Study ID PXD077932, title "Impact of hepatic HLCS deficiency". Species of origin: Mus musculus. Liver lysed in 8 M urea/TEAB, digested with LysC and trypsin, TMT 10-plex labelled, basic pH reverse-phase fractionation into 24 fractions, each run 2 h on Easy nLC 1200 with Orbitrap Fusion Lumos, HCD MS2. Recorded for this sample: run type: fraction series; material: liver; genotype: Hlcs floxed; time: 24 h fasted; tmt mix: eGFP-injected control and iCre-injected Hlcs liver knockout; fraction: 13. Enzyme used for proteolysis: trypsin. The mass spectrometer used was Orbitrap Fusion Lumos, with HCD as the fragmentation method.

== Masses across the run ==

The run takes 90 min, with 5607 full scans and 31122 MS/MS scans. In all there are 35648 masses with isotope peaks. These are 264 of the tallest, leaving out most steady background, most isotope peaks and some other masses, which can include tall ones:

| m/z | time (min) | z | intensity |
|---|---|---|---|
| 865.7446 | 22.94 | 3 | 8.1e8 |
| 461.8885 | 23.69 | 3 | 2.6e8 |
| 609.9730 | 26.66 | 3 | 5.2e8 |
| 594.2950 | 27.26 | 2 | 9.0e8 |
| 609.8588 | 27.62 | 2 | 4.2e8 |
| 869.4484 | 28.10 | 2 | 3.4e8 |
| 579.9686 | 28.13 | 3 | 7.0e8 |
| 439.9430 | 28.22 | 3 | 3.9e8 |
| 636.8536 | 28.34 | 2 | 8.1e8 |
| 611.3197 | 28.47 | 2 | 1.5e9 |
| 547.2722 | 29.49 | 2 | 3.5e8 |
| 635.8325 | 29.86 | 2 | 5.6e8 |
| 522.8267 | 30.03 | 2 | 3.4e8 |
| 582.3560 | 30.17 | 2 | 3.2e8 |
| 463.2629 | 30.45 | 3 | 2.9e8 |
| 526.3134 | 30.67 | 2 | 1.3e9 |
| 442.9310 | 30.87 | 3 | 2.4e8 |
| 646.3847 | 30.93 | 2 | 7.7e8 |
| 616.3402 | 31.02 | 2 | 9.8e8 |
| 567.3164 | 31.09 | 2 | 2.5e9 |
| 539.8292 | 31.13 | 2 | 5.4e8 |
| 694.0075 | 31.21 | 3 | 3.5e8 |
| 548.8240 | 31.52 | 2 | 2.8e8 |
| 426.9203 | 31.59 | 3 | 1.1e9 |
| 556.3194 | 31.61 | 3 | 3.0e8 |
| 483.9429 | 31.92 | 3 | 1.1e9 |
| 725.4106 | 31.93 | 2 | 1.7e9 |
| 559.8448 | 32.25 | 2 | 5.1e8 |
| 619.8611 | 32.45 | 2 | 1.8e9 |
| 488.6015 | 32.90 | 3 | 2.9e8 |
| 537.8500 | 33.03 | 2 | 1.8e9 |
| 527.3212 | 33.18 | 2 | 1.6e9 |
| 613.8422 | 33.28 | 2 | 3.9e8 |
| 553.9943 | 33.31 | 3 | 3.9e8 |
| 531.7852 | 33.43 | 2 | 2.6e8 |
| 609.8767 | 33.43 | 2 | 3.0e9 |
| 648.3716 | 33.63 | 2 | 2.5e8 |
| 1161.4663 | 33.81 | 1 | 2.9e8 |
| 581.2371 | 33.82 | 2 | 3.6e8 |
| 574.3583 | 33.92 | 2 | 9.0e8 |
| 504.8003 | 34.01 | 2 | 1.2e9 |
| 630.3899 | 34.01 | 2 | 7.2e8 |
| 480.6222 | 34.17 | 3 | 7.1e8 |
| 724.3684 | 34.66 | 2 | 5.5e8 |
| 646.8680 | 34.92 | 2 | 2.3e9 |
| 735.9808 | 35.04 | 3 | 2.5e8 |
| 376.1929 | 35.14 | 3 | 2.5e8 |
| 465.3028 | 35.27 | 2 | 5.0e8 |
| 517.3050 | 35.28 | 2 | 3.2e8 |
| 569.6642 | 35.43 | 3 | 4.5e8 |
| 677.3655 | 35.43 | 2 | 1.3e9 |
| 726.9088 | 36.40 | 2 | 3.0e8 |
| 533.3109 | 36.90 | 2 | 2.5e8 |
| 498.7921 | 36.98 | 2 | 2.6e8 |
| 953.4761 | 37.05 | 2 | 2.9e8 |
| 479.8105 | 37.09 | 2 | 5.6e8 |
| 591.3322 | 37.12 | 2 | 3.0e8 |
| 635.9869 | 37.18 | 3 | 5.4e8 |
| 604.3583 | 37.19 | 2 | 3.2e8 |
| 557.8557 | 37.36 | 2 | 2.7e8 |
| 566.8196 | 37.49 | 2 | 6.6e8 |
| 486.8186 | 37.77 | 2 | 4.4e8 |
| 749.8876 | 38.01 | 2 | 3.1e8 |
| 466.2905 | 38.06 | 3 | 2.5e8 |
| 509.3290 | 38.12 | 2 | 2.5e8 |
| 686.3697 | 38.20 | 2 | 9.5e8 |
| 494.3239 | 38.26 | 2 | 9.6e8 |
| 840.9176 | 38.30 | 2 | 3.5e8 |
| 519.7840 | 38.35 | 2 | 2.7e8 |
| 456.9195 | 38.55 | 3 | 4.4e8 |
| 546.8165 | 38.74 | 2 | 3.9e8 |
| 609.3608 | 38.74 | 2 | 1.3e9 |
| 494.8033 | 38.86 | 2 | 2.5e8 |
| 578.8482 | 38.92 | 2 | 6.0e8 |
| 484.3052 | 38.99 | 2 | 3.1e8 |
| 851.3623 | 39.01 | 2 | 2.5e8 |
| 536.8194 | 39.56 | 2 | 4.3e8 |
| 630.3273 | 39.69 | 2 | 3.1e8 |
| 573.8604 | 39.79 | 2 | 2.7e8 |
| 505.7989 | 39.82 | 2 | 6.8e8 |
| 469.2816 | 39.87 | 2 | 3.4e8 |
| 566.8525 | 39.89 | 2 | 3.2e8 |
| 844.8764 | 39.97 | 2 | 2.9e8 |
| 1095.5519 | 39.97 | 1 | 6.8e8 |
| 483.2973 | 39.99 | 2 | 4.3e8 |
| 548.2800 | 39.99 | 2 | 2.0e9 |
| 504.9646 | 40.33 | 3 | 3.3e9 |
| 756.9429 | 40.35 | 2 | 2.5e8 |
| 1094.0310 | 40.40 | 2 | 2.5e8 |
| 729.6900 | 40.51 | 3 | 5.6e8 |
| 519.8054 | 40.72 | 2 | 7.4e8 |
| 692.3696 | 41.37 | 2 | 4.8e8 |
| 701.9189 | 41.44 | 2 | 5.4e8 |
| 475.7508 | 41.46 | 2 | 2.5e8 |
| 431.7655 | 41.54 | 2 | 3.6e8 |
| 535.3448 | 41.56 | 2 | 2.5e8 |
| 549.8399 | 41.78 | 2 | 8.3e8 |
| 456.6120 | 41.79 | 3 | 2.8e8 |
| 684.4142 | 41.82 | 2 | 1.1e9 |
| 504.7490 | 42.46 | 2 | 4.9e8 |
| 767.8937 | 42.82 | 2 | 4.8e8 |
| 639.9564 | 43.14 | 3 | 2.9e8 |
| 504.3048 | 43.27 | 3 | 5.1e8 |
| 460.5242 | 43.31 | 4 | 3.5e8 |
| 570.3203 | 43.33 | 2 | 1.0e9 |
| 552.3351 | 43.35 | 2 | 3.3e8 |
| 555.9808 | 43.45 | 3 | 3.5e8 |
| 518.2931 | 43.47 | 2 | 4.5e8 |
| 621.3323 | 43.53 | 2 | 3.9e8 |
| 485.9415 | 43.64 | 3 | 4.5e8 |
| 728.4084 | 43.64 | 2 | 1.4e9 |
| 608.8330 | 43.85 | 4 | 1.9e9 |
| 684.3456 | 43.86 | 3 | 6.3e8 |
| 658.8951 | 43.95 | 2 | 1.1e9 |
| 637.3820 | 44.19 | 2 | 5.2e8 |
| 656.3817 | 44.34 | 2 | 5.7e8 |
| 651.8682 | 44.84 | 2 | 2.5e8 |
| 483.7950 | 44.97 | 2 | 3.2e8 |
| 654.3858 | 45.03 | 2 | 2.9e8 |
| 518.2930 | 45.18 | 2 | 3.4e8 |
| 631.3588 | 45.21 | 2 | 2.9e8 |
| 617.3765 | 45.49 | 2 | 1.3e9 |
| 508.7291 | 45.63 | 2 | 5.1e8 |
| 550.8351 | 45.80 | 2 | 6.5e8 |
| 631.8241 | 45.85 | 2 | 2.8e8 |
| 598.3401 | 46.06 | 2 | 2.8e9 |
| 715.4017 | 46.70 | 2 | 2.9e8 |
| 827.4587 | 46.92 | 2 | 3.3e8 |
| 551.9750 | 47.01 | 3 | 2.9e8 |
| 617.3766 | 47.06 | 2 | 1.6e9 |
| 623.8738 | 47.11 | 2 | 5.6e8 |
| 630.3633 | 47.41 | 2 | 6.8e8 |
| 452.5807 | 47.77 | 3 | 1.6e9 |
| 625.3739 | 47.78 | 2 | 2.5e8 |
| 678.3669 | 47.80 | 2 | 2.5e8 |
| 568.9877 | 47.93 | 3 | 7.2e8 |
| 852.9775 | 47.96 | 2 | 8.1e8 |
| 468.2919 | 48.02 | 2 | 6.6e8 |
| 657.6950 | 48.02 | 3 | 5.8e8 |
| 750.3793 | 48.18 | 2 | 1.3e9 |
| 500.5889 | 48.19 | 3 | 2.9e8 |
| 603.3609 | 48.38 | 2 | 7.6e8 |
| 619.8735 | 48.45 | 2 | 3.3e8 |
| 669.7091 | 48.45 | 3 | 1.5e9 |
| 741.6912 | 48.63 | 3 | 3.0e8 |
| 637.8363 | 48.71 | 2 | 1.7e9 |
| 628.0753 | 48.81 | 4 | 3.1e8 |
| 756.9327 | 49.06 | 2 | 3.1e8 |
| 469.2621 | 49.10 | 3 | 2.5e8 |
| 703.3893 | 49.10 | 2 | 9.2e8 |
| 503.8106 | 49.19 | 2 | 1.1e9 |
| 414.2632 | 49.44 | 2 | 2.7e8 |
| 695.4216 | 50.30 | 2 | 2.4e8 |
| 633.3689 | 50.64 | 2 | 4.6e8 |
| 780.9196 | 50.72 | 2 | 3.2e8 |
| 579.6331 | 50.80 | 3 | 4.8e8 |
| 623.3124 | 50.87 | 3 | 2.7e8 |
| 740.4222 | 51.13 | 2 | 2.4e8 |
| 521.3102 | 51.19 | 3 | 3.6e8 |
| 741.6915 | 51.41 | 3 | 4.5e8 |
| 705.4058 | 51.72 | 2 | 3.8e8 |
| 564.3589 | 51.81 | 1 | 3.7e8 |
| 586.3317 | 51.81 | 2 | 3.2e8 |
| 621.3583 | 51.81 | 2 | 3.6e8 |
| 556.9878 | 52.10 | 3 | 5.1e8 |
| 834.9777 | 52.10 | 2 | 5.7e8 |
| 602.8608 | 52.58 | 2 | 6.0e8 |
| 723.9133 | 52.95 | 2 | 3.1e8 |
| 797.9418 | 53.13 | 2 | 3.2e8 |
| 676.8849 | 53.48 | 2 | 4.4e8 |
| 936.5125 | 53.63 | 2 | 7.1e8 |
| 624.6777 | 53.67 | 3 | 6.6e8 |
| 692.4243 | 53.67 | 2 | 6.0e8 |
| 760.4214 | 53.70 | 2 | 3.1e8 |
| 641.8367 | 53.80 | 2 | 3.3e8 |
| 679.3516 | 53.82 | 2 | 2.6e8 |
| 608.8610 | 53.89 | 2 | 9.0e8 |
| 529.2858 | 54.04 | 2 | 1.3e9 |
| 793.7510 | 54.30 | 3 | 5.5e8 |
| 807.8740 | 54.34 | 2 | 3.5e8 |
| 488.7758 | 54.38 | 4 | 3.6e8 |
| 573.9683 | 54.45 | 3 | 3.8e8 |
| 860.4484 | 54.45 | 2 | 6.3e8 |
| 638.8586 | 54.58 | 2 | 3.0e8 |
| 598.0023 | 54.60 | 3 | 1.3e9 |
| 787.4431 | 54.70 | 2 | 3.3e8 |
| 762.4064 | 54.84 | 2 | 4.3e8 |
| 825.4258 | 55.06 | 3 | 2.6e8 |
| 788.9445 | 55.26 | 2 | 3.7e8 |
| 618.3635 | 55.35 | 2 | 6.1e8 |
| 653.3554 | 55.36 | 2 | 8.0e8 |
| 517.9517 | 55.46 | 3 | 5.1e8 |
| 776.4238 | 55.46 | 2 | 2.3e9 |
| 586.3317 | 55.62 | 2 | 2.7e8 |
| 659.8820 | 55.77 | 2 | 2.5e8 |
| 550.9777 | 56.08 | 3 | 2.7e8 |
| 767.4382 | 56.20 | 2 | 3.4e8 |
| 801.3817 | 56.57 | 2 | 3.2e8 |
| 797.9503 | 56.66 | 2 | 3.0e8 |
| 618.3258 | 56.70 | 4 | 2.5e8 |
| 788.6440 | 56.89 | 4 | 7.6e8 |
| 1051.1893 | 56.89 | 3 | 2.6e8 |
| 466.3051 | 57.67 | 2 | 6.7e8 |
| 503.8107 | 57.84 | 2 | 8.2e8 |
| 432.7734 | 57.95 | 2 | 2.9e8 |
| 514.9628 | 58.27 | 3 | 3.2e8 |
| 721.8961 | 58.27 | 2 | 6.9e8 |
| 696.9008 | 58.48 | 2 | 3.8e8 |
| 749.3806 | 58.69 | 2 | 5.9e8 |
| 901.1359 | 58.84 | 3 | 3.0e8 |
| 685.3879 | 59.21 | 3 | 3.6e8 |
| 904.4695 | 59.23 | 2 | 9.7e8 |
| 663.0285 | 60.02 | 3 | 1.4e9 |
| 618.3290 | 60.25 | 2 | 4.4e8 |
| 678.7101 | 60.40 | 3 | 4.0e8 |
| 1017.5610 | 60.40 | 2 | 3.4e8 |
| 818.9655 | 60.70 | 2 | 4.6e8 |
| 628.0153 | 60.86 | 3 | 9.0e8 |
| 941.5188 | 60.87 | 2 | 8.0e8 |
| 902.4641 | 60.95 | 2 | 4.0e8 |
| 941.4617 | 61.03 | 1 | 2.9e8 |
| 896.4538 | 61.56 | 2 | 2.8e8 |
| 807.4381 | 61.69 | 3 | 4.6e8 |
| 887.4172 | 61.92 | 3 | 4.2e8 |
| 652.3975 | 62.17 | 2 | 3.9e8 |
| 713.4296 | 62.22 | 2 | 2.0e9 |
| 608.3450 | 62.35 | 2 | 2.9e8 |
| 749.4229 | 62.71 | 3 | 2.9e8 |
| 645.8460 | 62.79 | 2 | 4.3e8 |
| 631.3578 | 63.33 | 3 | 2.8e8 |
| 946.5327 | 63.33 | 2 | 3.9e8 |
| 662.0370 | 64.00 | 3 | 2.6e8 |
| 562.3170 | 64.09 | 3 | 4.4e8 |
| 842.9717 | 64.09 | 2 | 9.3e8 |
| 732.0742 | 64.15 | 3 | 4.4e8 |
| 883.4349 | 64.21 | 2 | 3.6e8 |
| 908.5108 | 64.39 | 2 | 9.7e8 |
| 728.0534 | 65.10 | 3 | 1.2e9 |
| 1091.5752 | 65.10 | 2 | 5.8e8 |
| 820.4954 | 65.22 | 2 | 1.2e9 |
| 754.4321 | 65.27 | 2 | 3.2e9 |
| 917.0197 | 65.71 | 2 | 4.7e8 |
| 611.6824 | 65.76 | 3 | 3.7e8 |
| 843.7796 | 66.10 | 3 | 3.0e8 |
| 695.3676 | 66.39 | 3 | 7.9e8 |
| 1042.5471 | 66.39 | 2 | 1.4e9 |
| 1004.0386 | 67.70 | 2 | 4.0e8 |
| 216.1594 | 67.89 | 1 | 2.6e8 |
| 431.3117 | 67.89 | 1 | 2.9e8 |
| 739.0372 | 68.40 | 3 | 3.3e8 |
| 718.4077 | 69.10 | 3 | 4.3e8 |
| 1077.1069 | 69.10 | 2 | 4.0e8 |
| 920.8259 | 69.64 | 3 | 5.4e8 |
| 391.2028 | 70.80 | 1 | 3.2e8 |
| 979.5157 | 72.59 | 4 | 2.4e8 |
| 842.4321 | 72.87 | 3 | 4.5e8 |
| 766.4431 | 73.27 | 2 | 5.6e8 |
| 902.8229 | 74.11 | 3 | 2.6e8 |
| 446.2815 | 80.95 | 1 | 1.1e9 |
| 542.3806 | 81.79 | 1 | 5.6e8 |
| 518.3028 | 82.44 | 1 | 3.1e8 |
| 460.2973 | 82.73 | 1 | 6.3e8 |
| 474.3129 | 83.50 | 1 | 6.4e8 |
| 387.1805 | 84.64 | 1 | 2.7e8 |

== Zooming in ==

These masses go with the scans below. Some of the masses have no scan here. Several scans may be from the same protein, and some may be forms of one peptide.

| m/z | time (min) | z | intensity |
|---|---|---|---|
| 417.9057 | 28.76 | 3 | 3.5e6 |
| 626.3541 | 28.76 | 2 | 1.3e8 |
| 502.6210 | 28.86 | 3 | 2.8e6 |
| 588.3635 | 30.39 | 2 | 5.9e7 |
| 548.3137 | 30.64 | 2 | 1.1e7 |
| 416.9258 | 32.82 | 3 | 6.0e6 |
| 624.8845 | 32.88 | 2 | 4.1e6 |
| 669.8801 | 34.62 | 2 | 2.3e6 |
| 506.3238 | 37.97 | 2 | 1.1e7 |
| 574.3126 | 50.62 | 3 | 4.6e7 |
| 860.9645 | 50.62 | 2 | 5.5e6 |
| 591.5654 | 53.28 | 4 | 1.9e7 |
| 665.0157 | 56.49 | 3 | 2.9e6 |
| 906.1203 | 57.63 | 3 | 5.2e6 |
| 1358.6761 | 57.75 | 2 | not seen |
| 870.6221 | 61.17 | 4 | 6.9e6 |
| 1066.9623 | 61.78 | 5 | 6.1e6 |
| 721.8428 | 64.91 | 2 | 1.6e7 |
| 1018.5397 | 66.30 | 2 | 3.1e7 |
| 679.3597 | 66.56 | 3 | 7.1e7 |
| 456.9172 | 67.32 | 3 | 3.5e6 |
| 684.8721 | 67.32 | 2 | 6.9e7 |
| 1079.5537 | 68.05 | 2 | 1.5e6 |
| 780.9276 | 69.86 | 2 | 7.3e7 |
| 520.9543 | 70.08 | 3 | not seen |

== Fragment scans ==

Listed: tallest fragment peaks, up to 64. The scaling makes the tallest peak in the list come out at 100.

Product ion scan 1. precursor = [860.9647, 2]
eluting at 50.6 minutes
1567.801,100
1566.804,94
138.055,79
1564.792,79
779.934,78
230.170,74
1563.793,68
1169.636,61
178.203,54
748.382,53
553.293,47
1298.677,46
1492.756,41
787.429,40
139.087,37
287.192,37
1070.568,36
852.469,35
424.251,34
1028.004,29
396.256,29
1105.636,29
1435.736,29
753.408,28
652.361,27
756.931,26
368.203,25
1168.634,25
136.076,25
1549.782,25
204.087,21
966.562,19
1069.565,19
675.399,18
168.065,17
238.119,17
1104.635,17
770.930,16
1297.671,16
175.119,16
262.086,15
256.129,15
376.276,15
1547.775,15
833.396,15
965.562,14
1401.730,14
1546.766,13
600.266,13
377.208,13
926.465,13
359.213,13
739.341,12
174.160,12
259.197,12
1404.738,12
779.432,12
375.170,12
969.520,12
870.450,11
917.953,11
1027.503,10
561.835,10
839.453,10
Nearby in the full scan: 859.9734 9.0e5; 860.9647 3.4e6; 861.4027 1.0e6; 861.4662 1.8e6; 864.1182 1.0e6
Explained peaks: 136.08 [Imm-Y], 230.17 [cleaved tag], 238.12 [PSA-H2O internal], 256.13 [PSA internal], 259.20 [a1], 287.19 [b1], 396.26 [a2], 424.25 [b2], 553.29 [b3], 600.27 [y5], 652.36 [b4], 739.34 [y6-NH3], 753.41 [b5], 852.47 [b6], 965.56 [b7], 1069.57 [y9], 1104.64 [b8-NH3], 1168.63 [y10], 1297.67 [y11]
Best hit: [TMT6plex]-GHEVTVLRPSAYY, very high
From: UDP-glucuronosyltransferase 2B17 (Ugt2b17, P17717)

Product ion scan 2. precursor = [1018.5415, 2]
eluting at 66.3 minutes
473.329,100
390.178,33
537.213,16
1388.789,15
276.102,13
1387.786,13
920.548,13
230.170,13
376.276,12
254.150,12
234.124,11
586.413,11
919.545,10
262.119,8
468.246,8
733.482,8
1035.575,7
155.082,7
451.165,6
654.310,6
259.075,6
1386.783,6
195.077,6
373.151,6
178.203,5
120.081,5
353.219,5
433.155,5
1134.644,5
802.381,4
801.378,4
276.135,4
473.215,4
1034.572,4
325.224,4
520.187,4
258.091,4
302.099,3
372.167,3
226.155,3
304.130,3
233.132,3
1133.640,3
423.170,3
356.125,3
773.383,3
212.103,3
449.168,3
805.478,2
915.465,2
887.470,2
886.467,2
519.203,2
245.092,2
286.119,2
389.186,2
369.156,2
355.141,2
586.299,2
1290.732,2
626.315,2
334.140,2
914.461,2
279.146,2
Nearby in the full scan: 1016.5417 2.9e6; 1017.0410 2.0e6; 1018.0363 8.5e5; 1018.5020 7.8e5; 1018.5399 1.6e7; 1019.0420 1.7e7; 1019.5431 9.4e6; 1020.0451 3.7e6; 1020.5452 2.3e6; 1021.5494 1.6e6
Explained peaks: 120.08 [Imm-F], 155.08 [PG internal], 230.17 [cleaved tag], 234.12 [a2], 245.09 [b2-NH3], 254.15 [PGV internal], 262.12 [b2], 276.10 [QM[Oxidation] internal], 276.14 [FQ internal], 302.10 [DGE internal], 334.14 [GEF internal], 353.22 [PGVV internal], 372.17 [b3-H2O], 373.15 [b3-NH3], 376.28 [y1], 389.19 [QM[Oxidation]I internal], 390.18 [b3], 423.17 [FQM[Oxidation] internal], 449.17 [DGEF internal], 468.25 [PGVVD internal], 473.22 [b4-CH4SO], 473.33 [y2], 519.20 [b4-H2O], 520.19 [b4-NH3], 537.21 [b4], 586.30 [b5-CH4SO], 586.41 [y3], 733.48 [y4], 919.55 [y6], 1034.57 [y7], 1133.64 [y8], 1386.78 [y11]
Best hit: NFQM[Oxidation]IPGVVDGEFLPK[TMT6plex], very high
From: Carboxylic ester hydrolase (Ces2g, E9PV38)

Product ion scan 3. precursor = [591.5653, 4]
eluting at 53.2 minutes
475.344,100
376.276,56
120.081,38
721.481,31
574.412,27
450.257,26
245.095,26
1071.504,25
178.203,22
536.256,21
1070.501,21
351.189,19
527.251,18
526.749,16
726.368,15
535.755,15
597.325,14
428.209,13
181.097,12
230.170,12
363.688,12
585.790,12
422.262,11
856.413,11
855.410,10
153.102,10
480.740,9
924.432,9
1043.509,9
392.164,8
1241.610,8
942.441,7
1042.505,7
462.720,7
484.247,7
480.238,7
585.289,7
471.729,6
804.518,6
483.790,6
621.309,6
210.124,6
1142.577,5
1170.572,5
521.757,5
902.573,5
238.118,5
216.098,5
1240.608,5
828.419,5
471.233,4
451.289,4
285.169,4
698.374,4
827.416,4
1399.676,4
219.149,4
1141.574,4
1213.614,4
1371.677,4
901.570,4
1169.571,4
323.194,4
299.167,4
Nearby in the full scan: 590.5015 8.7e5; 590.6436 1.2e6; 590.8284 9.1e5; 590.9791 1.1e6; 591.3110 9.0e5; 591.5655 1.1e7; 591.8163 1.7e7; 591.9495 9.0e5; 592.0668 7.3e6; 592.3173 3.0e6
Explained peaks: 120.08 [Imm-F], 216.10 [SQ internal], 230.17 [cleaved tag], 245.10 [PM[Oxidation] internal], 299.17 [b5++], 323.19 [a3], 351.19 [b3], 363.69 [b6++], 376.28 [y1], 392.16 [PM[Oxidation]F internal], 422.26 [a4], 428.21 [b7++], 450.26 [b4], 462.72 [b8-H2O++], 471.73 [b8++], 475.34 [y2], 526.75 [b9-H2O++], 527.25 [b9-H2O++ 13C], 535.76 [b9++], 574.41 [y3], 585.29 [b10++], 597.33 [b5], 698.37 [a6], 721.48 [y4], 726.37 [b6], 804.52 [y5-CH4SO], 827.42 [a7], 855.41 [b7], 856.41 [b7 13C], 901.57 [y6-CH4SO], 924.43 [b8-H2O], 942.44 [b8], 1042.51 [a9], 1043.51 [a9 13C], 1070.50 [b9], 1071.50 [b9 13C], 1141.57 [a10], 1142.58 [a10 13C], 1169.57 [b10], 1170.57 [b10 13C], 1240.61 [b11]
Best hit: RGHVFEESQVAGTPM[Oxidation]FVVK[TMT6plex], high
From: Elongation factor 2 (Eef2, P58252)

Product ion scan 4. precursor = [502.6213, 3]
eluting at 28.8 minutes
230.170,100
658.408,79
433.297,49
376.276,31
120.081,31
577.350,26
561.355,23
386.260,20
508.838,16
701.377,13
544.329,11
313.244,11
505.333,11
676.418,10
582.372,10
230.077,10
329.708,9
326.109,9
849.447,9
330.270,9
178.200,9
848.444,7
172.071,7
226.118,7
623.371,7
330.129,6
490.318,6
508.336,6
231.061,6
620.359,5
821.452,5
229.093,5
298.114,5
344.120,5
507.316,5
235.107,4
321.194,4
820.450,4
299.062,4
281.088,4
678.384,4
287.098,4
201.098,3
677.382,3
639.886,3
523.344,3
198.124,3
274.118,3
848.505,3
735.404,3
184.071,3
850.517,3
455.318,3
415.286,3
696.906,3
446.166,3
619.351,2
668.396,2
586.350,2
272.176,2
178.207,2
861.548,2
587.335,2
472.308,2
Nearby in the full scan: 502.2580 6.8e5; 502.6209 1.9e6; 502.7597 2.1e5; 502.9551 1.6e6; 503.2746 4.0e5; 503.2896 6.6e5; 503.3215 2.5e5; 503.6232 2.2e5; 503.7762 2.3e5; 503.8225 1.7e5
Explained peaks: 120.08 [Imm-F], 172.07 [b3], 198.12 [PQ-CO internal], 201.10 [a4], 226.12 [PQ internal], 229.09 [b4], 230.08 [GGD internal], 230.17 [cleaved tag], 287.10 [GGGD internal], 321.19 [y4-NH3++], 326.11 [b5-H2O], 329.71 [y4++], 344.12 [b5], 376.28 [y1], 415.29 [y2-H2O], 433.30 [y2], 455.32 [K[TMT6plex]P internal], 505.33 [FK[TMT6plex] internal], 508.34 [y5++], 544.33 [y3-NH3], 561.36 [y3], 620.36 [DFK[TMT6plex] internal], 658.41 [y4], 677.38 [GDFK[TMT6plex] internal], 820.45 [a7], 848.44 [b7]
Best hit: GGGGDFK[TMT6plex]PQGK[TMT6plex], very high
From: Nucleolin (Ncl, P09405)

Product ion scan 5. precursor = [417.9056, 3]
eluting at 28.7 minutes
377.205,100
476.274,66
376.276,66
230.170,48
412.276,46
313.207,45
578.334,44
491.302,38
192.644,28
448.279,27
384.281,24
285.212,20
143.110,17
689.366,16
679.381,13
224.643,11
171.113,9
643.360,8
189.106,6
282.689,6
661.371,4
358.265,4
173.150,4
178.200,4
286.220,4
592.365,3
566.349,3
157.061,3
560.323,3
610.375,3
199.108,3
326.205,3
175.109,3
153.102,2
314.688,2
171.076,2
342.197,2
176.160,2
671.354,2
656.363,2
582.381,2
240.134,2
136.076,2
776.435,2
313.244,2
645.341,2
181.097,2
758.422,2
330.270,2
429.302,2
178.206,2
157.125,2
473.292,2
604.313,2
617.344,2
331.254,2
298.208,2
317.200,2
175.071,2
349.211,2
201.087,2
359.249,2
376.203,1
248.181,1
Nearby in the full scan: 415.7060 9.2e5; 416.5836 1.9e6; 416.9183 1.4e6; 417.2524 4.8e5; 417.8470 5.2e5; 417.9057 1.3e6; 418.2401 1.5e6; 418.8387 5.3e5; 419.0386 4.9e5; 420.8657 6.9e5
Explained peaks: 171.11 [PT-CO internal], 181.10 [PT-H2O internal], 199.11 [PT internal], 230.17 [cleaved tag], 349.21 [a1], 358.27 [y1-H2O], 359.25 [y1-NH3], 376.28 [y1], 377.21 [b1], 412.28 [b2-CH4SO], 448.28 [a2], 473.29 [y2-H2O], 476.27 [b2], 491.30 [y2], 560.32 [y3-H2O], 578.33 [y3], 610.38 [b4-CH4SO], 656.36 [b4-H2O], 661.37 [y4-H2O], 679.38 [y4], 758.42 [y5-H2O], 776.44 [y5]
Best hit: [TMT6plex]-M[Oxidation]VPTSDK[TMT6plex], very high
From: Elongation factor 2 (Eef2, P58252)

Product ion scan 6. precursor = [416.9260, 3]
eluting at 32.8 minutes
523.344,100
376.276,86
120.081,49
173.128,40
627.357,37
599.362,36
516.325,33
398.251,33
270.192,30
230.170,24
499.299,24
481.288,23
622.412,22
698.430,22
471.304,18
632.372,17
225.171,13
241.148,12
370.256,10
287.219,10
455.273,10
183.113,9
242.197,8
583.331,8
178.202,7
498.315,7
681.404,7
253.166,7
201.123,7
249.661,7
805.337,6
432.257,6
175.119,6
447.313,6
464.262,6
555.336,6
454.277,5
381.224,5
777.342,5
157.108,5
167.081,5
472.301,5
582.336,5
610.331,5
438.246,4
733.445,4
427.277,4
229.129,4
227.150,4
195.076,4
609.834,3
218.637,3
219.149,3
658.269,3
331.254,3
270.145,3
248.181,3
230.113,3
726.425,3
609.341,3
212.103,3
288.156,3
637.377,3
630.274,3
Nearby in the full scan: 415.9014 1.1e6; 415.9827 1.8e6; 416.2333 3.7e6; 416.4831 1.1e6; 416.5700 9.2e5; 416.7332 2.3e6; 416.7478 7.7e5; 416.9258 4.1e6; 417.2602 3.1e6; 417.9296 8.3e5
Explained peaks: 120.08 [Imm-F], 212.10 [QT-H2O internal], 230.11 [QT internal], 230.17 [cleaved tag], 241.15 [b4-H2O++], 242.20 [a2], 253.17 [b2-NH3], 270.19 [b2], 370.26 [a3], 376.28 [y1], 381.22 [b3-NH3], 398.25 [b3], 471.30 [a4], 481.29 [b4-H2O], 499.30 [b4], 523.34 [y2], 599.36 [a5], 609.34 [b5-H2O], 610.33 [b5-NH3], 622.41 [y3], 627.36 [b5], 698.43 [a6], 726.43 [b6], 733.45 [y4-NH3]
Best hit: RLQTQVFK[TMT6plex], very high
From: Small ribosomal subunit protein uS4 (Rps9, Q6ZWN5)

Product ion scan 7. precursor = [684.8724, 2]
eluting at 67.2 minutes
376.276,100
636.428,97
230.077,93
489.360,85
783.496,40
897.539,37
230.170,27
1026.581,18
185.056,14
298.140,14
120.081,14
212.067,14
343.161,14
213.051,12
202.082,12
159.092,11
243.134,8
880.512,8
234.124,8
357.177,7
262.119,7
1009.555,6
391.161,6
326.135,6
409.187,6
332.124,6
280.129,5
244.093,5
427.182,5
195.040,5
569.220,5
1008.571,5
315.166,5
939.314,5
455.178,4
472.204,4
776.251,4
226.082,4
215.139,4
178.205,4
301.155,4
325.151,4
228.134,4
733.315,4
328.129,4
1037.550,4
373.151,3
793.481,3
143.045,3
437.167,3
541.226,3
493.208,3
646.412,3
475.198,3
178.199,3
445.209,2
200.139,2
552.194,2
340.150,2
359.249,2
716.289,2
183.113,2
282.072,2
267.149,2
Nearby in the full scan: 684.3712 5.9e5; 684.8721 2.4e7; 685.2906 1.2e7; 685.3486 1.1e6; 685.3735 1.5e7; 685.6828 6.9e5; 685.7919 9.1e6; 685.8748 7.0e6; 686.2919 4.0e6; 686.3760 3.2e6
Explained peaks: 120.08 [Imm-F], 200.14 [NL-CO internal], 202.08 [a2], 212.07 [b2-H2O], 213.05 [b2-NH3], 215.14 [LE-CO internal], 226.08 [EN-H2O internal], 228.13 [NL internal], 230.08 [b2], 230.17 [cleaved tag], 234.12 [NF-CO internal], 243.13 [LE internal], 244.09 [EN internal], 262.12 [NF internal], 315.17 [a3], 325.15 [b3-H2O], 326.14 [b3-NH3], 343.16 [b3], 357.18 [NLE internal], 359.25 [y1-NH3], 373.15 [ENF-H2O internal], 376.28 [y1], 391.16 [ENF internal], 409.19 [NFF internal], 455.18 [b4-NH3], 472.20 [b4], 489.36 [y2], 569.22 [b5-NH3], 636.43 [y3], 716.29 [b6-NH3], 733.32 [b6], 783.50 [y4], 880.51 [y5-NH3], 897.54 [y5], 1008.57 [y6-H2O], 1009.56 [y6-NH3], 1026.58 [y6]
Best hit: DNLENFFIK[TMT6plex], very high
From: UDP-glucuronosyltransferase 2B17 (Ugt2b17, P17717)

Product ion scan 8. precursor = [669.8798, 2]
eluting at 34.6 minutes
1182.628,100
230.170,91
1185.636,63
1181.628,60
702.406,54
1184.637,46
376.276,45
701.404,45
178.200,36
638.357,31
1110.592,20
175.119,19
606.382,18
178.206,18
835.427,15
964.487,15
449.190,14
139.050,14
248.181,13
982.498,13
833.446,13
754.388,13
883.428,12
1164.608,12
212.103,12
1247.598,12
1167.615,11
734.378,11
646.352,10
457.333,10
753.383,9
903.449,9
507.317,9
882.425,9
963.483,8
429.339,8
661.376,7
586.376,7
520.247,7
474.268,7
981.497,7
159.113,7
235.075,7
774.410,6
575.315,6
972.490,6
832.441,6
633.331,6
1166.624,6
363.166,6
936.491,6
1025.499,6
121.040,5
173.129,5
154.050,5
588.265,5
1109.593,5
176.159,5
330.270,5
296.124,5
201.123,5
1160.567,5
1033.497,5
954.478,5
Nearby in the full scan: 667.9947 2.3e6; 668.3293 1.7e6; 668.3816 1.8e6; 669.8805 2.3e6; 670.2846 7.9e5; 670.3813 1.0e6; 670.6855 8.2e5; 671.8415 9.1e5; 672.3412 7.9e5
Explained peaks: 230.17 [cleaved tag], 330.27 [a1], 376.28 [y1], 429.34 [a2], 457.33 [b2], 507.32 [y2], 586.38 [b3], 638.36 [y3], 701.40 [b4], 753.38 [y4], 832.44 [b5], 882.43 [y5], 963.48 [b6], 981.50 [y6]
Best hit: K[TMT6plex]VEDMMK[TMT6plex], moderate / [TMT6plex]-KVEDMMK[TMT6plex], very low
Too few site-determining ions to place the modification firmly.
From: Elongation factor 2 (Eef2, P58252)

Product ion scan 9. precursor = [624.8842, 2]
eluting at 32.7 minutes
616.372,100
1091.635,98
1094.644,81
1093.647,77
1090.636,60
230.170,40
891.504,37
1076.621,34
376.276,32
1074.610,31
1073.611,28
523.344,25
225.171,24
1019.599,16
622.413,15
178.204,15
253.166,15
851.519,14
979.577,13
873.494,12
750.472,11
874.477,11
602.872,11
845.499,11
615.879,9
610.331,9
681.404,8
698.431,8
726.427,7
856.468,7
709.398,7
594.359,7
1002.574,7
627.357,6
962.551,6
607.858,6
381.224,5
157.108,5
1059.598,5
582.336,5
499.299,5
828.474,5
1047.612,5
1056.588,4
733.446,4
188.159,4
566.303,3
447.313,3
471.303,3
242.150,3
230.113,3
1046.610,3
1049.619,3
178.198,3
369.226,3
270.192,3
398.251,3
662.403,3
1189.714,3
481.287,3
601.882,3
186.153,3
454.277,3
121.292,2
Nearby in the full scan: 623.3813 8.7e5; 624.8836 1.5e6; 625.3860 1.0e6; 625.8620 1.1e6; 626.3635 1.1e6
The same neutral mass as scan 6, in a different charge state and at about the same time. The peaks in common include that scan's b2, b3, b4, b5, b6, y1, y2 and y3.
Explained peaks: 230.17 [cleaved tag], 253.17 [b2-NH3], 270.19 [b2], 376.28 [y1], 381.22 [b3-NH3], 398.25 [b3], 471.30 [a4], 481.29 [b4-H2O], 499.30 [b4], 523.34 [y2], 610.33 [b5-NH3], 615.88 [prec-H2O++], 616.37 [prec-NH3++], 622.41 [y3], 627.36 [b5], 698.43 [a6], 709.40 [b6-NH3], 726.43 [b6], 733.45 [y4-NH3], 750.47 [y4], 845.50 [a7], 851.52 [y5], 856.47 [b7-NH3], 873.49 [b7], 962.55 [y6-NH3], 979.58 [y6]
Best hit: RLQTQVFK[TMT6plex], very high
From: Small ribosomal subunit protein uS4 (Rps9, Q6ZWN5)

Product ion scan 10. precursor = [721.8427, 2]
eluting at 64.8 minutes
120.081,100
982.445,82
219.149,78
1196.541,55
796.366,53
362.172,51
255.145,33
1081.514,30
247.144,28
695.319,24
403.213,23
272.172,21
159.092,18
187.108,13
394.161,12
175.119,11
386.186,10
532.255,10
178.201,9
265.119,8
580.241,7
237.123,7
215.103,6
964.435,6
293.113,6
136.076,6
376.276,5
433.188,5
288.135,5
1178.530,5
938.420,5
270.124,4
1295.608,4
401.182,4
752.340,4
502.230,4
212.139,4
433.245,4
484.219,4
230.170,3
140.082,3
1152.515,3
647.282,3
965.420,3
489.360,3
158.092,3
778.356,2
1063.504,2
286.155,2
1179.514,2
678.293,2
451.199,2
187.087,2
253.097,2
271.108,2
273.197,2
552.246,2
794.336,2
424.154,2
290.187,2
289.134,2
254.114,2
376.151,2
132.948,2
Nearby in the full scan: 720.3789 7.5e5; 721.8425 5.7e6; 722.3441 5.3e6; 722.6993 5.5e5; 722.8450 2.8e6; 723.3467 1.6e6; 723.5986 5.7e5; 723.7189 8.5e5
Explained peaks: 120.08 [Imm-F], 136.08 [Imm-Y], 158.09 [y1-NH3], 159.09 [Imm-W], 175.12 [y1], 187.11 [VD-CO internal], 215.10 [VD internal], 219.15 [a2], 237.12 [TY-CO internal], 247.14 [b2], 255.15 [y2-NH3], 265.12 [TY internal], 270.12 [WT-H2O internal], 272.17 [y2], 286.16 [VW internal], 288.14 [WT internal], 293.11 [YE internal], 362.17 [b3], 376.15 [TYE-H2O internal], 386.19 [y3-NH3], 394.16 [TYE internal], 401.18 [DVW internal], 403.21 [y3], 424.15 [YEM internal], 433.19 [WTY-H2O internal], 451.20 [WTY internal], 502.23 [DVWT internal], 532.26 [y4], 580.24 [WTYE internal], 678.29 [y5-NH3], 695.32 [y5], 778.36 [y6-H2O], 796.37 [y6], 964.44 [y7-H2O], 965.42 [y7-NH3], 982.45 [y7], 1063.50 [y8-H2O], 1081.51 [y8], 1178.53 [y9-H2O], 1179.51 [y9-NH3], 1196.54 [y9], 1295.61 [y10]
Best hit: FVDVWTYEMPR, very high
From: UDP-glucuronosyltransferase 2B17 (Ugt2b17, P17717)

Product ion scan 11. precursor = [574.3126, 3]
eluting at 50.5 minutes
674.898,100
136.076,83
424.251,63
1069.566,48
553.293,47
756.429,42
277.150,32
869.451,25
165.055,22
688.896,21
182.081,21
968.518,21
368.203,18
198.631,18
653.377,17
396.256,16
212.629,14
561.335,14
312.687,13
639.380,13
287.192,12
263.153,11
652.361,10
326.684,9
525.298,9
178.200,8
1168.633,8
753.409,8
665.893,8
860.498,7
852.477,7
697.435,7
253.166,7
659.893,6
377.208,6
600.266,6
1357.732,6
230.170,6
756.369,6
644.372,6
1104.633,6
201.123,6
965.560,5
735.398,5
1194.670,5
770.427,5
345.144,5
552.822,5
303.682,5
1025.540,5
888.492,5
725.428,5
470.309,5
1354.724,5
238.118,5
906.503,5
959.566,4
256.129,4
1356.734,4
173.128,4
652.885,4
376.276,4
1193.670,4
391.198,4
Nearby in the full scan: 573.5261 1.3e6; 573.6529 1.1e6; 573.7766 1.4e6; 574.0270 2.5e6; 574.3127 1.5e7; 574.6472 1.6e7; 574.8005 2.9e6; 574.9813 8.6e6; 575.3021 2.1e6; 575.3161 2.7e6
Same neutral mass as scan 1, in a different charge state and at about the same time. Recurring here: scan 1's b3, b4, b5, b6, b7, y5, y9 and y10.
Explained peaks: 136.08 [Imm-Y], 173.13 [VT-CO internal], 182.08 [y1], 201.12 [VT internal], 212.63 [b2++], 230.17 [cleaved tag], 238.12 [PSA-H2O internal], 256.13 [PSA internal], 277.15 [b3++], 287.19 [b1], 326.68 [b4++], 345.14 [y2], 368.20 [b5-H2O++], 377.21 [b5++], 396.26 [a2], 424.25 [b2], 470.31 [TVLR internal], 525.30 [a3], 552.82 [b8-NH3++], 553.29 [b3], 561.34 [b8++], 600.27 [y5], 644.37 [b10-H2O++], 652.36 [b4], 653.38 [b10++], 688.90 [b11++], 735.40 [b5-H2O], 753.41 [b5], 756.37 [y6], 770.43 [b12++], 852.48 [b6], 869.45 [y7], 965.56 [b7], 968.52 [y8], 1069.57 [y9], 1104.63 [b8-NH3], 1168.63 [y10]
Best hit: [TMT6plex]-GHEVTVLRPSAYY, very high
From: UDP-glucuronosyltransferase 2B17 (Ugt2b17, P17717)

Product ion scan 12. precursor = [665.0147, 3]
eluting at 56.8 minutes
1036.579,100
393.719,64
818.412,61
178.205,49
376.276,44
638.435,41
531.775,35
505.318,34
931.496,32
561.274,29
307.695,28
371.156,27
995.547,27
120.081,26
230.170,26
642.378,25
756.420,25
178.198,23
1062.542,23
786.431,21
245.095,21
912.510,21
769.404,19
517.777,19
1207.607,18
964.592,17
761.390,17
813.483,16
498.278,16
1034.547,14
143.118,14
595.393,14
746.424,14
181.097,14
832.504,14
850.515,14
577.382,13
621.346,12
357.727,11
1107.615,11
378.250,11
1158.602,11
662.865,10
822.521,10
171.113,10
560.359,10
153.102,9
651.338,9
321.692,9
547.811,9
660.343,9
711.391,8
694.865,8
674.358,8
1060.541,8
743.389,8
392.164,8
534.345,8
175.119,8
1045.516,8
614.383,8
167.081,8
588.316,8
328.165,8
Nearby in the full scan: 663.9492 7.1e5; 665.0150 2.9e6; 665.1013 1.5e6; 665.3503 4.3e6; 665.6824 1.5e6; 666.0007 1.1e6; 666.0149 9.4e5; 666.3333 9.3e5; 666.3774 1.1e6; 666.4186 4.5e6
Explained peaks: 120.08 [Imm-F], 175.12 [y1], 230.17 [cleaved tag], 307.70 [b3++], 393.72 [b5++], 531.78 [b7++], 561.27 [y5], 588.32 [b8++], 614.38 [b3], 651.34 [b10-H2O++], 660.34 [b10++], 674.36 [y6], 761.39 [y7], 769.40 [b5-NH3], 786.43 [b5], 818.41 [y8], 931.50 [y9], 1034.55 [a7], 1045.52 [b7-NH3], 1060.54 [y10], 1062.54 [b7], 1158.60 [b8-NH3], 1207.61 [y11]
Best hit: [TMT6plex]-RLDGDFELGSISNQGR, very high
From: Phosphatidylcholine translocator ABCB4 (Abcb4, P21440)

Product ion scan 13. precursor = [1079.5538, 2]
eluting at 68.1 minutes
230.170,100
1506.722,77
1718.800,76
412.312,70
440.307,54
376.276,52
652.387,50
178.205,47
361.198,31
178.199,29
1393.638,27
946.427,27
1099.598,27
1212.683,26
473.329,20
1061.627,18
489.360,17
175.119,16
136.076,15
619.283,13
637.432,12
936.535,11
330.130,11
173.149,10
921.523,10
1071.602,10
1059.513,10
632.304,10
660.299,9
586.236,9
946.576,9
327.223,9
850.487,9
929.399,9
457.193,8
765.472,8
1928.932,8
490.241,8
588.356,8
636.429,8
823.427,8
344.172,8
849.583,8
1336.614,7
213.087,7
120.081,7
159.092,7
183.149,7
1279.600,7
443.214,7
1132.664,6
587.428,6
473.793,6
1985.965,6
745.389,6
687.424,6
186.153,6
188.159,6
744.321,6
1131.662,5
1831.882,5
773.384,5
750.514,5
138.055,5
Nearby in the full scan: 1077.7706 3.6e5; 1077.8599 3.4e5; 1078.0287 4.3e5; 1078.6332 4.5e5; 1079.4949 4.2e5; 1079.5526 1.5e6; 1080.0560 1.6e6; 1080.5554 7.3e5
Explained peaks: 136.08 [Imm-Y], 159.09 [Imm-W], 175.12 [y1], 213.09 [PD internal], 230.17 [cleaved tag], 327.22 [b1], 344.17 [y2-NH3], 361.20 [y2], 412.31 [a2], 440.31 [b2], 457.19 [PTEE internal], 490.24 [y3], 586.24 [PTEEE internal], 619.28 [y4], 652.39 [b4], 660.30 [y11-NH3++], 765.47 [b5], 929.40 [y7-NH3], 936.54 [b8], 946.43 [y7], 1059.51 [y8], 1071.60 [a9], 1099.60 [b9], 1212.68 [b10], 1279.60 [y10], 1336.61 [y11], 1393.64 [y12], 1506.72 [y13], 1718.80 [y15], 1831.88 [y16]
Best hit: [TMT6plex]-PIPDIGGGYIPTEEEWR, very high
From: OCIA domain-containing protein 1 (Ociad1, Q9CRD0)

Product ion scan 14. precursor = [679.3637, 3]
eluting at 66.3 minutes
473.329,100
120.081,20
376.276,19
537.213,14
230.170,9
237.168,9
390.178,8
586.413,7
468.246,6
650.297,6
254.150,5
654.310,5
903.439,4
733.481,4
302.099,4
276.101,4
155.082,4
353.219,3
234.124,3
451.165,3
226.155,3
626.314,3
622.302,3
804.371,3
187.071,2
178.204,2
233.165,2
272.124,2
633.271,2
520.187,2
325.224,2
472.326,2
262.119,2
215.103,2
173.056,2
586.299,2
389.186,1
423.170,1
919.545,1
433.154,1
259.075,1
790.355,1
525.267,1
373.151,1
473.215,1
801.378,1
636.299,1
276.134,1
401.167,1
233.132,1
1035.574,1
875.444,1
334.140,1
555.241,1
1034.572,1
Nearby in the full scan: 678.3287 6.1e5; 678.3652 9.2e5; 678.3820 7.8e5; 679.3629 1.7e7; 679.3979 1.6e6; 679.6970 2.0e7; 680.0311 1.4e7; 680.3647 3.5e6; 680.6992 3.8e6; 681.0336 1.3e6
The same neutral mass as scan 2, in a different charge state and at about the same time. The peaks in common include scan 2's b3, b4, y1, y2, y3, y4, y6 and y7.
Explained peaks: 120.08 [Imm-F], 155.08 [PG internal], 173.06 [DG internal], 187.07 [GE internal], 215.10 [VD internal], 230.17 [cleaved tag], 234.12 [a2], 237.17 [y2++], 254.15 [PGV internal], 262.12 [b2], 272.12 [VDG internal], 276.10 [QM[Oxidation] internal], 276.13 [FQ internal], 302.10 [DGE internal], 334.14 [GEF internal], 353.22 [PGVV internal], 373.15 [b3-NH3], 376.28 [y1], 389.19 [QM[Oxidation]I internal], 390.18 [b3], 401.17 [VDGE internal], 423.17 [FQM[Oxidation] internal], 468.25 [PGVVD internal], 473.22 [b4-CH4SO], 473.33 [y2], 520.19 [b4-NH3], 525.27 [PGVVDG internal], 537.21 [b4], 586.30 [b5-CH4SO], 586.41 [y3], 622.30 [a5], 633.27 [b5-NH3], 650.30 [b5], 733.48 [y4], 804.37 [b7], 875.44 [a8], 903.44 [b8], 919.55 [y6], 1034.57 [y7], 1035.57 [y7 13C]
Best hit: NFQM[Oxidation]IPGVVDGEFLPK[TMT6plex], very high
From: Carboxylic ester hydrolase (Ces2g, E9PV38)

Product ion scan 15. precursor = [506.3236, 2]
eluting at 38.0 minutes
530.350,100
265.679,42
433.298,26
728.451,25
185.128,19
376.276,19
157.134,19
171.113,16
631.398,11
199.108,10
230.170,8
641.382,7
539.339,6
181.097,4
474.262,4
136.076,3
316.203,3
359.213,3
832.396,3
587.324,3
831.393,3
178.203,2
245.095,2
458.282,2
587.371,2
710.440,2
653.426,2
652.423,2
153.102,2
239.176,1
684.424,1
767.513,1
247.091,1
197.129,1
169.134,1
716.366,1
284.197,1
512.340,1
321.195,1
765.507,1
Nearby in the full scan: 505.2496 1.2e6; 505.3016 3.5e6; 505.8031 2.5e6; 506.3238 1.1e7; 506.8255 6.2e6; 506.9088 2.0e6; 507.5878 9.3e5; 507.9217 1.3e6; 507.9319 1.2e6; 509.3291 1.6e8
Explained peaks: 157.13 [a2], 169.13 [VP-CO internal], 171.11 [PT-CO internal], 181.10 [PT-H2O internal], 185.13 [b2], 197.13 [VP internal], 199.11 [PT internal], 230.17 [cleaved tag], 284.20 [b3], 316.20 [y4++], 376.28 [y1], 433.30 [y2], 512.34 [y3-H2O], 530.35 [y3], 631.40 [y4], 710.44 [y5-H2O], 728.45 [y5]
Best hit: ALVPTPGK[TMT6plex], very high
From: Nucleolin (Ncl, P09405)

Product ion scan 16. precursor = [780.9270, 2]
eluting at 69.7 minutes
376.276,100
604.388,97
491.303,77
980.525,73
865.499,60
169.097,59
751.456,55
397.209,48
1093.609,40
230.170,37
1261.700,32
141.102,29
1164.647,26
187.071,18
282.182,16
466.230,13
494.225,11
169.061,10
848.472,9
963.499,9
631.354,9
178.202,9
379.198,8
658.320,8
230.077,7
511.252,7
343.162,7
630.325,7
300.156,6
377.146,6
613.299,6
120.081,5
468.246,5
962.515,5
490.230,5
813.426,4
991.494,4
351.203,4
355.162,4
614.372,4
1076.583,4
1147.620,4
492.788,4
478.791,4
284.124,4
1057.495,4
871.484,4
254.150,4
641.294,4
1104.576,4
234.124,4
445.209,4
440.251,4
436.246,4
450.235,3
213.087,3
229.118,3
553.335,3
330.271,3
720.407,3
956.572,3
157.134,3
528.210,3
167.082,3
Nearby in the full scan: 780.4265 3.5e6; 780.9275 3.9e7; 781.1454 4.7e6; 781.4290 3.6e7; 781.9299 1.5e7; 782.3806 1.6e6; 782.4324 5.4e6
Explained peaks: 120.08 [Imm-F], 141.10 [PA-CO internal], 169.06 [b2-H2O], 169.10 [PA internal], 187.07 [b2], 229.12 [LD internal], 230.08 [DN internal], 230.17 [cleaved tag], 282.18 [IPA internal], 300.16 [b3], 343.16 [LDN internal], 376.28 [y1], 377.15 [DNF internal], 379.20 [b4-H2O], 397.21 [b4], 440.25 [a5], 450.24 [b5-H2O], 468.25 [b5], 490.23 [LDNF internal], 491.30 [y2], 511.25 [PALDN internal], 604.39 [y3], 631.35 [y9++], 658.32 [PALDNF internal], 751.46 [y4], 848.47 [y5-NH3], 865.50 [y5], 962.52 [y6-H2O], 963.50 [y6-NH3], 980.53 [y6], 1076.58 [y7-NH3], 1093.61 [y7], 1147.62 [y8-NH3], 1164.65 [y8], 1261.70 [y9]
Best hit: EGIPALDNFLDK[TMT6plex], very high
From: Elongation factor 2 (Eef2, P58252)

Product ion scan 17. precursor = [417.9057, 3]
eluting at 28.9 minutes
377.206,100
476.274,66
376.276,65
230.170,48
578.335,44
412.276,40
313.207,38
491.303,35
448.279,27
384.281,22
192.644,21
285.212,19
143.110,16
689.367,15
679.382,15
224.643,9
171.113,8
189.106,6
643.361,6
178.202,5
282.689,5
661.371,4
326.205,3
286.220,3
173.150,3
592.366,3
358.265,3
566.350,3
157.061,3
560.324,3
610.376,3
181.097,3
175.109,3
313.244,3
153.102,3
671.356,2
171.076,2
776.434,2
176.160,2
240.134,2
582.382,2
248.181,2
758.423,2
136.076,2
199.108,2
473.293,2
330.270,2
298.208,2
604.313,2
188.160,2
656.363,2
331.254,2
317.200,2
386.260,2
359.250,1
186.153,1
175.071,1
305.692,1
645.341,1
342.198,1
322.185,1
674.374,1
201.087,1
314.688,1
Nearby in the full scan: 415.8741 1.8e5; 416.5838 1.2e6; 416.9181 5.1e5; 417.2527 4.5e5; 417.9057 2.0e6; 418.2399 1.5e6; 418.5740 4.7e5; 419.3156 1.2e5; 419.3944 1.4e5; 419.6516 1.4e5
Same precursor as scan 5 and at about the same time. Recurring here: scan 5's b1, b2, y1, y2, y3, y4 and y5.
Explained peaks: 171.11 [PT-CO internal], 181.10 [PT-H2O internal], 199.11 [PT internal], 230.17 [cleaved tag], 358.27 [y1-H2O], 359.25 [y1-NH3], 376.28 [y1], 377.21 [b1], 412.28 [b2-CH4SO], 448.28 [a2], 473.29 [y2-H2O], 476.27 [b2], 491.30 [y2], 560.32 [y3-H2O], 578.34 [y3], 610.38 [b4-CH4SO], 656.36 [b4-H2O], 661.37 [y4-H2O], 674.37 [b4], 679.38 [y4], 758.42 [y5-H2O], 776.43 [y5]
Best hit: [TMT6plex]-M[Oxidation]VPTSDK[TMT6plex], very high
From: Elongation factor 2 (Eef2, P58252)

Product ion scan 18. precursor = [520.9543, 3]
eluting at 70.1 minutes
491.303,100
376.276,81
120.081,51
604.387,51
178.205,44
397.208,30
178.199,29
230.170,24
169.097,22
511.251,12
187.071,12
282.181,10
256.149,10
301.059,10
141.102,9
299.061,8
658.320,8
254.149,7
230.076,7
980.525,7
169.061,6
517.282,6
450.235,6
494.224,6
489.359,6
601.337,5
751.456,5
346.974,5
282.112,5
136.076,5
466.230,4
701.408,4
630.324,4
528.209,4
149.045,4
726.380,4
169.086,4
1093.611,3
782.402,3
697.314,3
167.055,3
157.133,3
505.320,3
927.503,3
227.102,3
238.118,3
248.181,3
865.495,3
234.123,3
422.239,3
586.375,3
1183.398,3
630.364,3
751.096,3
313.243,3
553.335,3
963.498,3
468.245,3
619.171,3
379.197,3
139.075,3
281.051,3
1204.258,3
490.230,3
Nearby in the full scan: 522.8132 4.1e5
Same neutral mass as scan 16, at another charge and at about the same time. Recurring here: scan 16's b5, y1, y2, y3, y4, y5, y6 and y7.
Explained peaks: 120.08 [Imm-F], 141.10 [PA-CO internal], 169.06 [b2-H2O], 169.10 [PA internal], 187.07 [b2], 230.08 [DN internal], 230.17 [cleaved tag], 282.18 [IPA internal], 376.28 [y1], 379.20 [b4-H2O], 397.21 [b4], 450.24 [b5-H2O], 468.25 [b5], 490.23 [LDNF internal], 491.30 [y2], 511.25 [PALDN internal], 586.38 [y3-H2O], 604.39 [y3], 658.32 [PALDNF internal], 751.46 [y4], 865.50 [y5], 963.50 [y6-NH3], 980.53 [y6], 1093.61 [y7]
Best hit: EGIPALDNFLDK[TMT6plex], very high
From: Elongation factor 2 (Eef2, P58252)

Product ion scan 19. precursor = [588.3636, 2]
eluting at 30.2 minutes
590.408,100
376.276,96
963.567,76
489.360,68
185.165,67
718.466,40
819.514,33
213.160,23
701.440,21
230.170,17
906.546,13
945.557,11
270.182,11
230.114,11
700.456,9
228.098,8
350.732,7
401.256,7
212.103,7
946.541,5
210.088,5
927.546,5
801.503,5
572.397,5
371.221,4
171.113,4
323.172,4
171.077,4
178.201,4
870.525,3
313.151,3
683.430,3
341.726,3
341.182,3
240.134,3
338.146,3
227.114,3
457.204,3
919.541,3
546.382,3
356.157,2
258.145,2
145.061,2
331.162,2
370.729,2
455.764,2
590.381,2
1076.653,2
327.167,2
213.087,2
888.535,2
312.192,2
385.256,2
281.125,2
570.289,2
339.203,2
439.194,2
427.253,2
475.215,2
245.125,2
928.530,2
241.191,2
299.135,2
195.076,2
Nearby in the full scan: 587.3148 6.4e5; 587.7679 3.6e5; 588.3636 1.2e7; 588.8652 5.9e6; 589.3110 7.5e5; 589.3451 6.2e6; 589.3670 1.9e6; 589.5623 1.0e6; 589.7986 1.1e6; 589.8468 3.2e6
Explained peaks: 145.06 [GS internal], 171.11 [IG internal], 185.17 [a2], 212.10 [TQ-H2O internal], 213.16 [b2], 230.11 [TQ internal], 230.17 [cleaved tag], 240.13 [IGS-H2O internal], 258.15 [IGS internal], 270.18 [b3], 313.15 [TQT-H2O internal], 331.16 [TQT internal], 339.20 [b4-H2O], 350.73 [y4-H2O++], 376.28 [y1], 401.26 [y5-H2O++], 489.36 [y2], 572.40 [y3-H2O], 590.41 [y3], 700.46 [y4-H2O], 701.44 [y4-NH3], 718.47 [y4], 801.50 [y5-H2O], 819.51 [y5], 888.54 [y6-H2O], 906.55 [y6], 945.56 [y7-H2O], 946.54 [y7-NH3], 963.57 [y7], 1076.65 [y8]
Best hit: VIGSTQTIK[TMT6plex], very high
From: Carboxylic ester hydrolase (Ces2g, E9PV38)

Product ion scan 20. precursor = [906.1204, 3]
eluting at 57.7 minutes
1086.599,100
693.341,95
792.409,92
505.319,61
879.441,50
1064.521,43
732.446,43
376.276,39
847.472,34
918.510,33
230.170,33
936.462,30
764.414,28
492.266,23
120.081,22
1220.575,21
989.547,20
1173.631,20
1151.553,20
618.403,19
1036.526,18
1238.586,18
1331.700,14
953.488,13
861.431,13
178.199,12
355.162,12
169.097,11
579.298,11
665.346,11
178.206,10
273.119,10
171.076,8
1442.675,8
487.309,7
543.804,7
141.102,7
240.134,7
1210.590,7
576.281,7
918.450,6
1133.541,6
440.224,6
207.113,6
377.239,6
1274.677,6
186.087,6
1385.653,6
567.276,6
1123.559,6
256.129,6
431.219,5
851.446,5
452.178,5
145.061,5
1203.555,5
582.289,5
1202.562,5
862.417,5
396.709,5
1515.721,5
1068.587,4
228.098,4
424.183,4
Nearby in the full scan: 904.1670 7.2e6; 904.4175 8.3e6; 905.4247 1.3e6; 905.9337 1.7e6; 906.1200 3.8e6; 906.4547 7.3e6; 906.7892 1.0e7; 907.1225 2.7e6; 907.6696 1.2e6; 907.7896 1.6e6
Explained peaks: 120.08 [Imm-F], 141.10 [PA-CO internal], 145.06 [SG internal], 169.10 [PA internal], 186.09 [GQ internal], 230.17 [cleaved tag], 240.13 [PAA internal], 256.13 [SPA internal], 273.12 [SGQ internal], 355.16 [PAAD internal], 376.28 [y1], 377.24 [b1], 487.31 [y2-H2O], 492.27 [b2], 505.32 [y2], 543.80 [y8++], 579.30 [b3], 582.29 [PAADNI internal], 618.40 [y3], 665.35 [a4], 693.34 [b4], 732.45 [y4], 764.41 [a5], 792.41 [b5], 847.47 [y5], 851.45 [a6], 861.43 [b6-H2O], 862.42 [b6-NH3], 879.44 [b6], 918.45 [b7-H2O], 918.51 [y6], 936.46 [b7], 989.55 [y7], 1036.53 [a8], 1064.52 [b8], 1068.59 [y8-H2O], 1086.60 [y8], 1123.56 [a9], 1133.54 [b9-H2O], 1151.55 [b9], 1173.63 [y9], 1210.59 [a10], 1220.58 [b10-H2O], 1238.59 [b10], 1274.68 [y10], 1331.70 [y11], 1385.65 [b11], 1442.68 [b12]
Best hit: [TMT6plex]-FDSNVSGQSSFGTSPAADNIEK[TMT6plex], very high
From: OCIA domain-containing protein 1 (Ociad1, Q9CRD0)

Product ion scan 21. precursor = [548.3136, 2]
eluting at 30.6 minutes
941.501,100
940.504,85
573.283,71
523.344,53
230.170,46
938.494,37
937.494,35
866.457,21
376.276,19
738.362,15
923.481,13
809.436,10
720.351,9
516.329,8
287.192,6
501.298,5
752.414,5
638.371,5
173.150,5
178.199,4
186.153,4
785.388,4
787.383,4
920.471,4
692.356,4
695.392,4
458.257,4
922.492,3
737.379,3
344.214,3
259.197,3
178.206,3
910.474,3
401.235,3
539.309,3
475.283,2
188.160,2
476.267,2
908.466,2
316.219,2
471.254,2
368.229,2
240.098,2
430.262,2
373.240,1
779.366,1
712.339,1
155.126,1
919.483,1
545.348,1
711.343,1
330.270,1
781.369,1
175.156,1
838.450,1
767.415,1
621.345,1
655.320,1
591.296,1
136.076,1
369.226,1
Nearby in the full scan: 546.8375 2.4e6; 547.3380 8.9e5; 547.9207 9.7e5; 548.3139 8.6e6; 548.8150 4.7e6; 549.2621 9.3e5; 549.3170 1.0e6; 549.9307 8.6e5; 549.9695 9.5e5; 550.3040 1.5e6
Explained peaks: 230.17 [cleaved tag], 259.20 [a1], 287.19 [b1], 316.22 [a2], 344.21 [b2], 373.24 [a3], 376.28 [y1], 401.24 [b3], 430.26 [a4], 458.26 [b4], 523.34 [y2], 539.31 [prec-H2O++], 573.28 [b5], 621.35 [y3-NH3], 638.37 [y3], 692.36 [a6], 695.39 [y4], 720.35 [b6], 752.41 [y5], 809.44 [y6]
Best hit: [TMT6plex]-GGGGDFK[TMT6plex], very high
From: Nucleolin (Ncl, P09405)

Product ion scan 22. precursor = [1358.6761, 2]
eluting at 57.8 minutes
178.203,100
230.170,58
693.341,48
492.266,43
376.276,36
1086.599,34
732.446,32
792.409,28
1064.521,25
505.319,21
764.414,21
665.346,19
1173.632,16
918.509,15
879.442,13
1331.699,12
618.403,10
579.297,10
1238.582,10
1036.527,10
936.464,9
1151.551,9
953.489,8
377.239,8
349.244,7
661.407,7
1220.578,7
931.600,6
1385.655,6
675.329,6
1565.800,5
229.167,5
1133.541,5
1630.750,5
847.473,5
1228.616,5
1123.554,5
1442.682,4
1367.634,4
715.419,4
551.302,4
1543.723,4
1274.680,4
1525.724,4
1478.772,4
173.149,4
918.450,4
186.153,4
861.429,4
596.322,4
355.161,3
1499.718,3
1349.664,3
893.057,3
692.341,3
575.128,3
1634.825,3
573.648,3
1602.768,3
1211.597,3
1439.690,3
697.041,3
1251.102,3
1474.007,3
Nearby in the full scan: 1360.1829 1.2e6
Same neutral mass as scan 20, in a different charge state and at about the same time. Recurring here: that scan's y3, y4, y5, y6, y8, y9, y10 and y11.
Explained peaks: 230.17 [cleaved tag], 349.24 [a1], 355.16 [PAAD internal], 376.28 [y1], 377.24 [b1], 492.27 [b2], 505.32 [y2], 551.30 [a3], 579.30 [b3], 618.40 [y3], 665.35 [a4], 675.33 [b4-H2O], 693.34 [b4], 715.42 [y4-NH3], 732.45 [y4], 764.41 [a5], 792.41 [b5], 847.47 [y5], 861.43 [b6-H2O], 879.44 [b6], 918.45 [b7-H2O], 918.51 [y6], 936.46 [b7], 1036.53 [a8], 1064.52 [b8], 1086.60 [y8], 1123.55 [a9], 1133.54 [b9-H2O], 1151.55 [b9], 1173.63 [y9], 1220.58 [b10-H2O], 1238.58 [b10], 1274.68 [y10], 1331.70 [y11], 1349.66 [prec-H2O++], 1367.63 [b11-H2O], 1385.66 [b11], 1442.68 [b12], 1478.77 [y12], 1525.72 [b13-H2O], 1543.72 [b13], 1565.80 [y13], 1602.77 [a14], 1630.75 [b14], 1634.83 [y14-H2O]
Best hit: [TMT6plex]-FDSNVSGQSSFGTSPAADNIEK[TMT6plex], very high
From: OCIA domain-containing protein 1 (Ociad1, Q9CRD0)

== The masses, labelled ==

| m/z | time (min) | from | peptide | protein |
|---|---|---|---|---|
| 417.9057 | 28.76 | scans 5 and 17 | [TMT6plex]-M[Oxidation]VPTSDK[TMT6plex] | Eef2 |
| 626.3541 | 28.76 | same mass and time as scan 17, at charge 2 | [TMT6plex]-M[Oxidation]VPTSDK[TMT6plex] | Eef2 |
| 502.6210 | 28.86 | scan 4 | GGGGDFK[TMT6plex]PQGK[TMT6plex] | Ncl |
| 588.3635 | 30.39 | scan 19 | VIGSTQTIK[TMT6plex] | Ces2g |
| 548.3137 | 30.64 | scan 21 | [TMT6plex]-GGGGDFK[TMT6plex] | Ncl |
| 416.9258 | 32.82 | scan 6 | RLQTQVFK[TMT6plex] | Rps9 |
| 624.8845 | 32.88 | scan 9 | RLQTQVFK[TMT6plex] | Rps9 |
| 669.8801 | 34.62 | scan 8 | K[TMT6plex]VEDMMK[TMT6plex] (site uncertain) | Eef2 |
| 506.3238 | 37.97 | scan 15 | ALVPTPGK[TMT6plex] | Ncl |
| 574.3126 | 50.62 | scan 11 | [TMT6plex]-GHEVTVLRPSAYY | Ugt2b17 |
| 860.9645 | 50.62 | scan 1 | [TMT6plex]-GHEVTVLRPSAYY | Ugt2b17 |
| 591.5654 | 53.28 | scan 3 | RGHVFEESQVAGTPM[Oxidation]FVVK[TMT6plex] | Eef2 |
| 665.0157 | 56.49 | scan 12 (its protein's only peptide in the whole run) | [TMT6plex]-RLDGDFELGSISNQGR | Abcb4 (rests on one peptide) |
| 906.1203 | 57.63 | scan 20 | [TMT6plex]-FDSNVSGQSSFGTSPAADNIEK[TMT6plex] | Ociad1 |
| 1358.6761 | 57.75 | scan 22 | [TMT6plex]-FDSNVSGQSSFGTSPAADNIEK[TMT6plex] | Ociad1 |
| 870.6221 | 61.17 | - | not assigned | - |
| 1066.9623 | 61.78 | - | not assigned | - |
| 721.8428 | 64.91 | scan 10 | FVDVWTYEMPR | Ugt2b17 |
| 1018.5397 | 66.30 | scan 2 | NFQM[Oxidation]IPGVVDGEFLPK[TMT6plex] | Ces2g |
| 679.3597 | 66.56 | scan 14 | NFQM[Oxidation]IPGVVDGEFLPK[TMT6plex] | Ces2g |
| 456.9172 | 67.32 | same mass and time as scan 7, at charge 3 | DNLENFFIK[TMT6plex] | Ugt2b17 |
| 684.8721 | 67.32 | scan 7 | DNLENFFIK[TMT6plex] | Ugt2b17 |
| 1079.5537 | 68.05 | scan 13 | [TMT6plex]-PIPDIGGGYIPTEEEWR | Ociad1 |
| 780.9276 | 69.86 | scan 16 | EGIPALDNFLDK[TMT6plex] | Eef2 |
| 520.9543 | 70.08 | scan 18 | EGIPALDNFLDK[TMT6plex] | Eef2 |

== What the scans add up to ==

- Scans 1, 7, 10 and 11: 3 peptides of UDP-glucuronosyltransferase 2B17 (Ugt2b17, P17717). These scans cover residues 50-62 and 84-103 of its 530 residues.
- Scans 2, 14 and 19: 2 peptides of Carboxylic ester hydrolase (Ces2g, E9PV38). These scans cover residues 307-322 and 354-362 of its 560 residues.
- Scans 3, 5, 8, 16, 17 and 18: 4 peptides of Elongation factor 2 (Eef2, P58252). These scans cover residues 252-258, 401-407, 767-785 and 846-857 of its 858 residues.
- Scans 4, 15 and 21: 3 peptides of Nucleolin (Ncl, P09405). These scans cover residues 117-124 and 692-702 of its 707 residues.
- Scans 13, 20 and 22: 2 peptides of OCIA domain-containing protein 1 (Ociad1, Q9CRD0). These scans cover residues 17-33 and 134-155 of its 247 residues.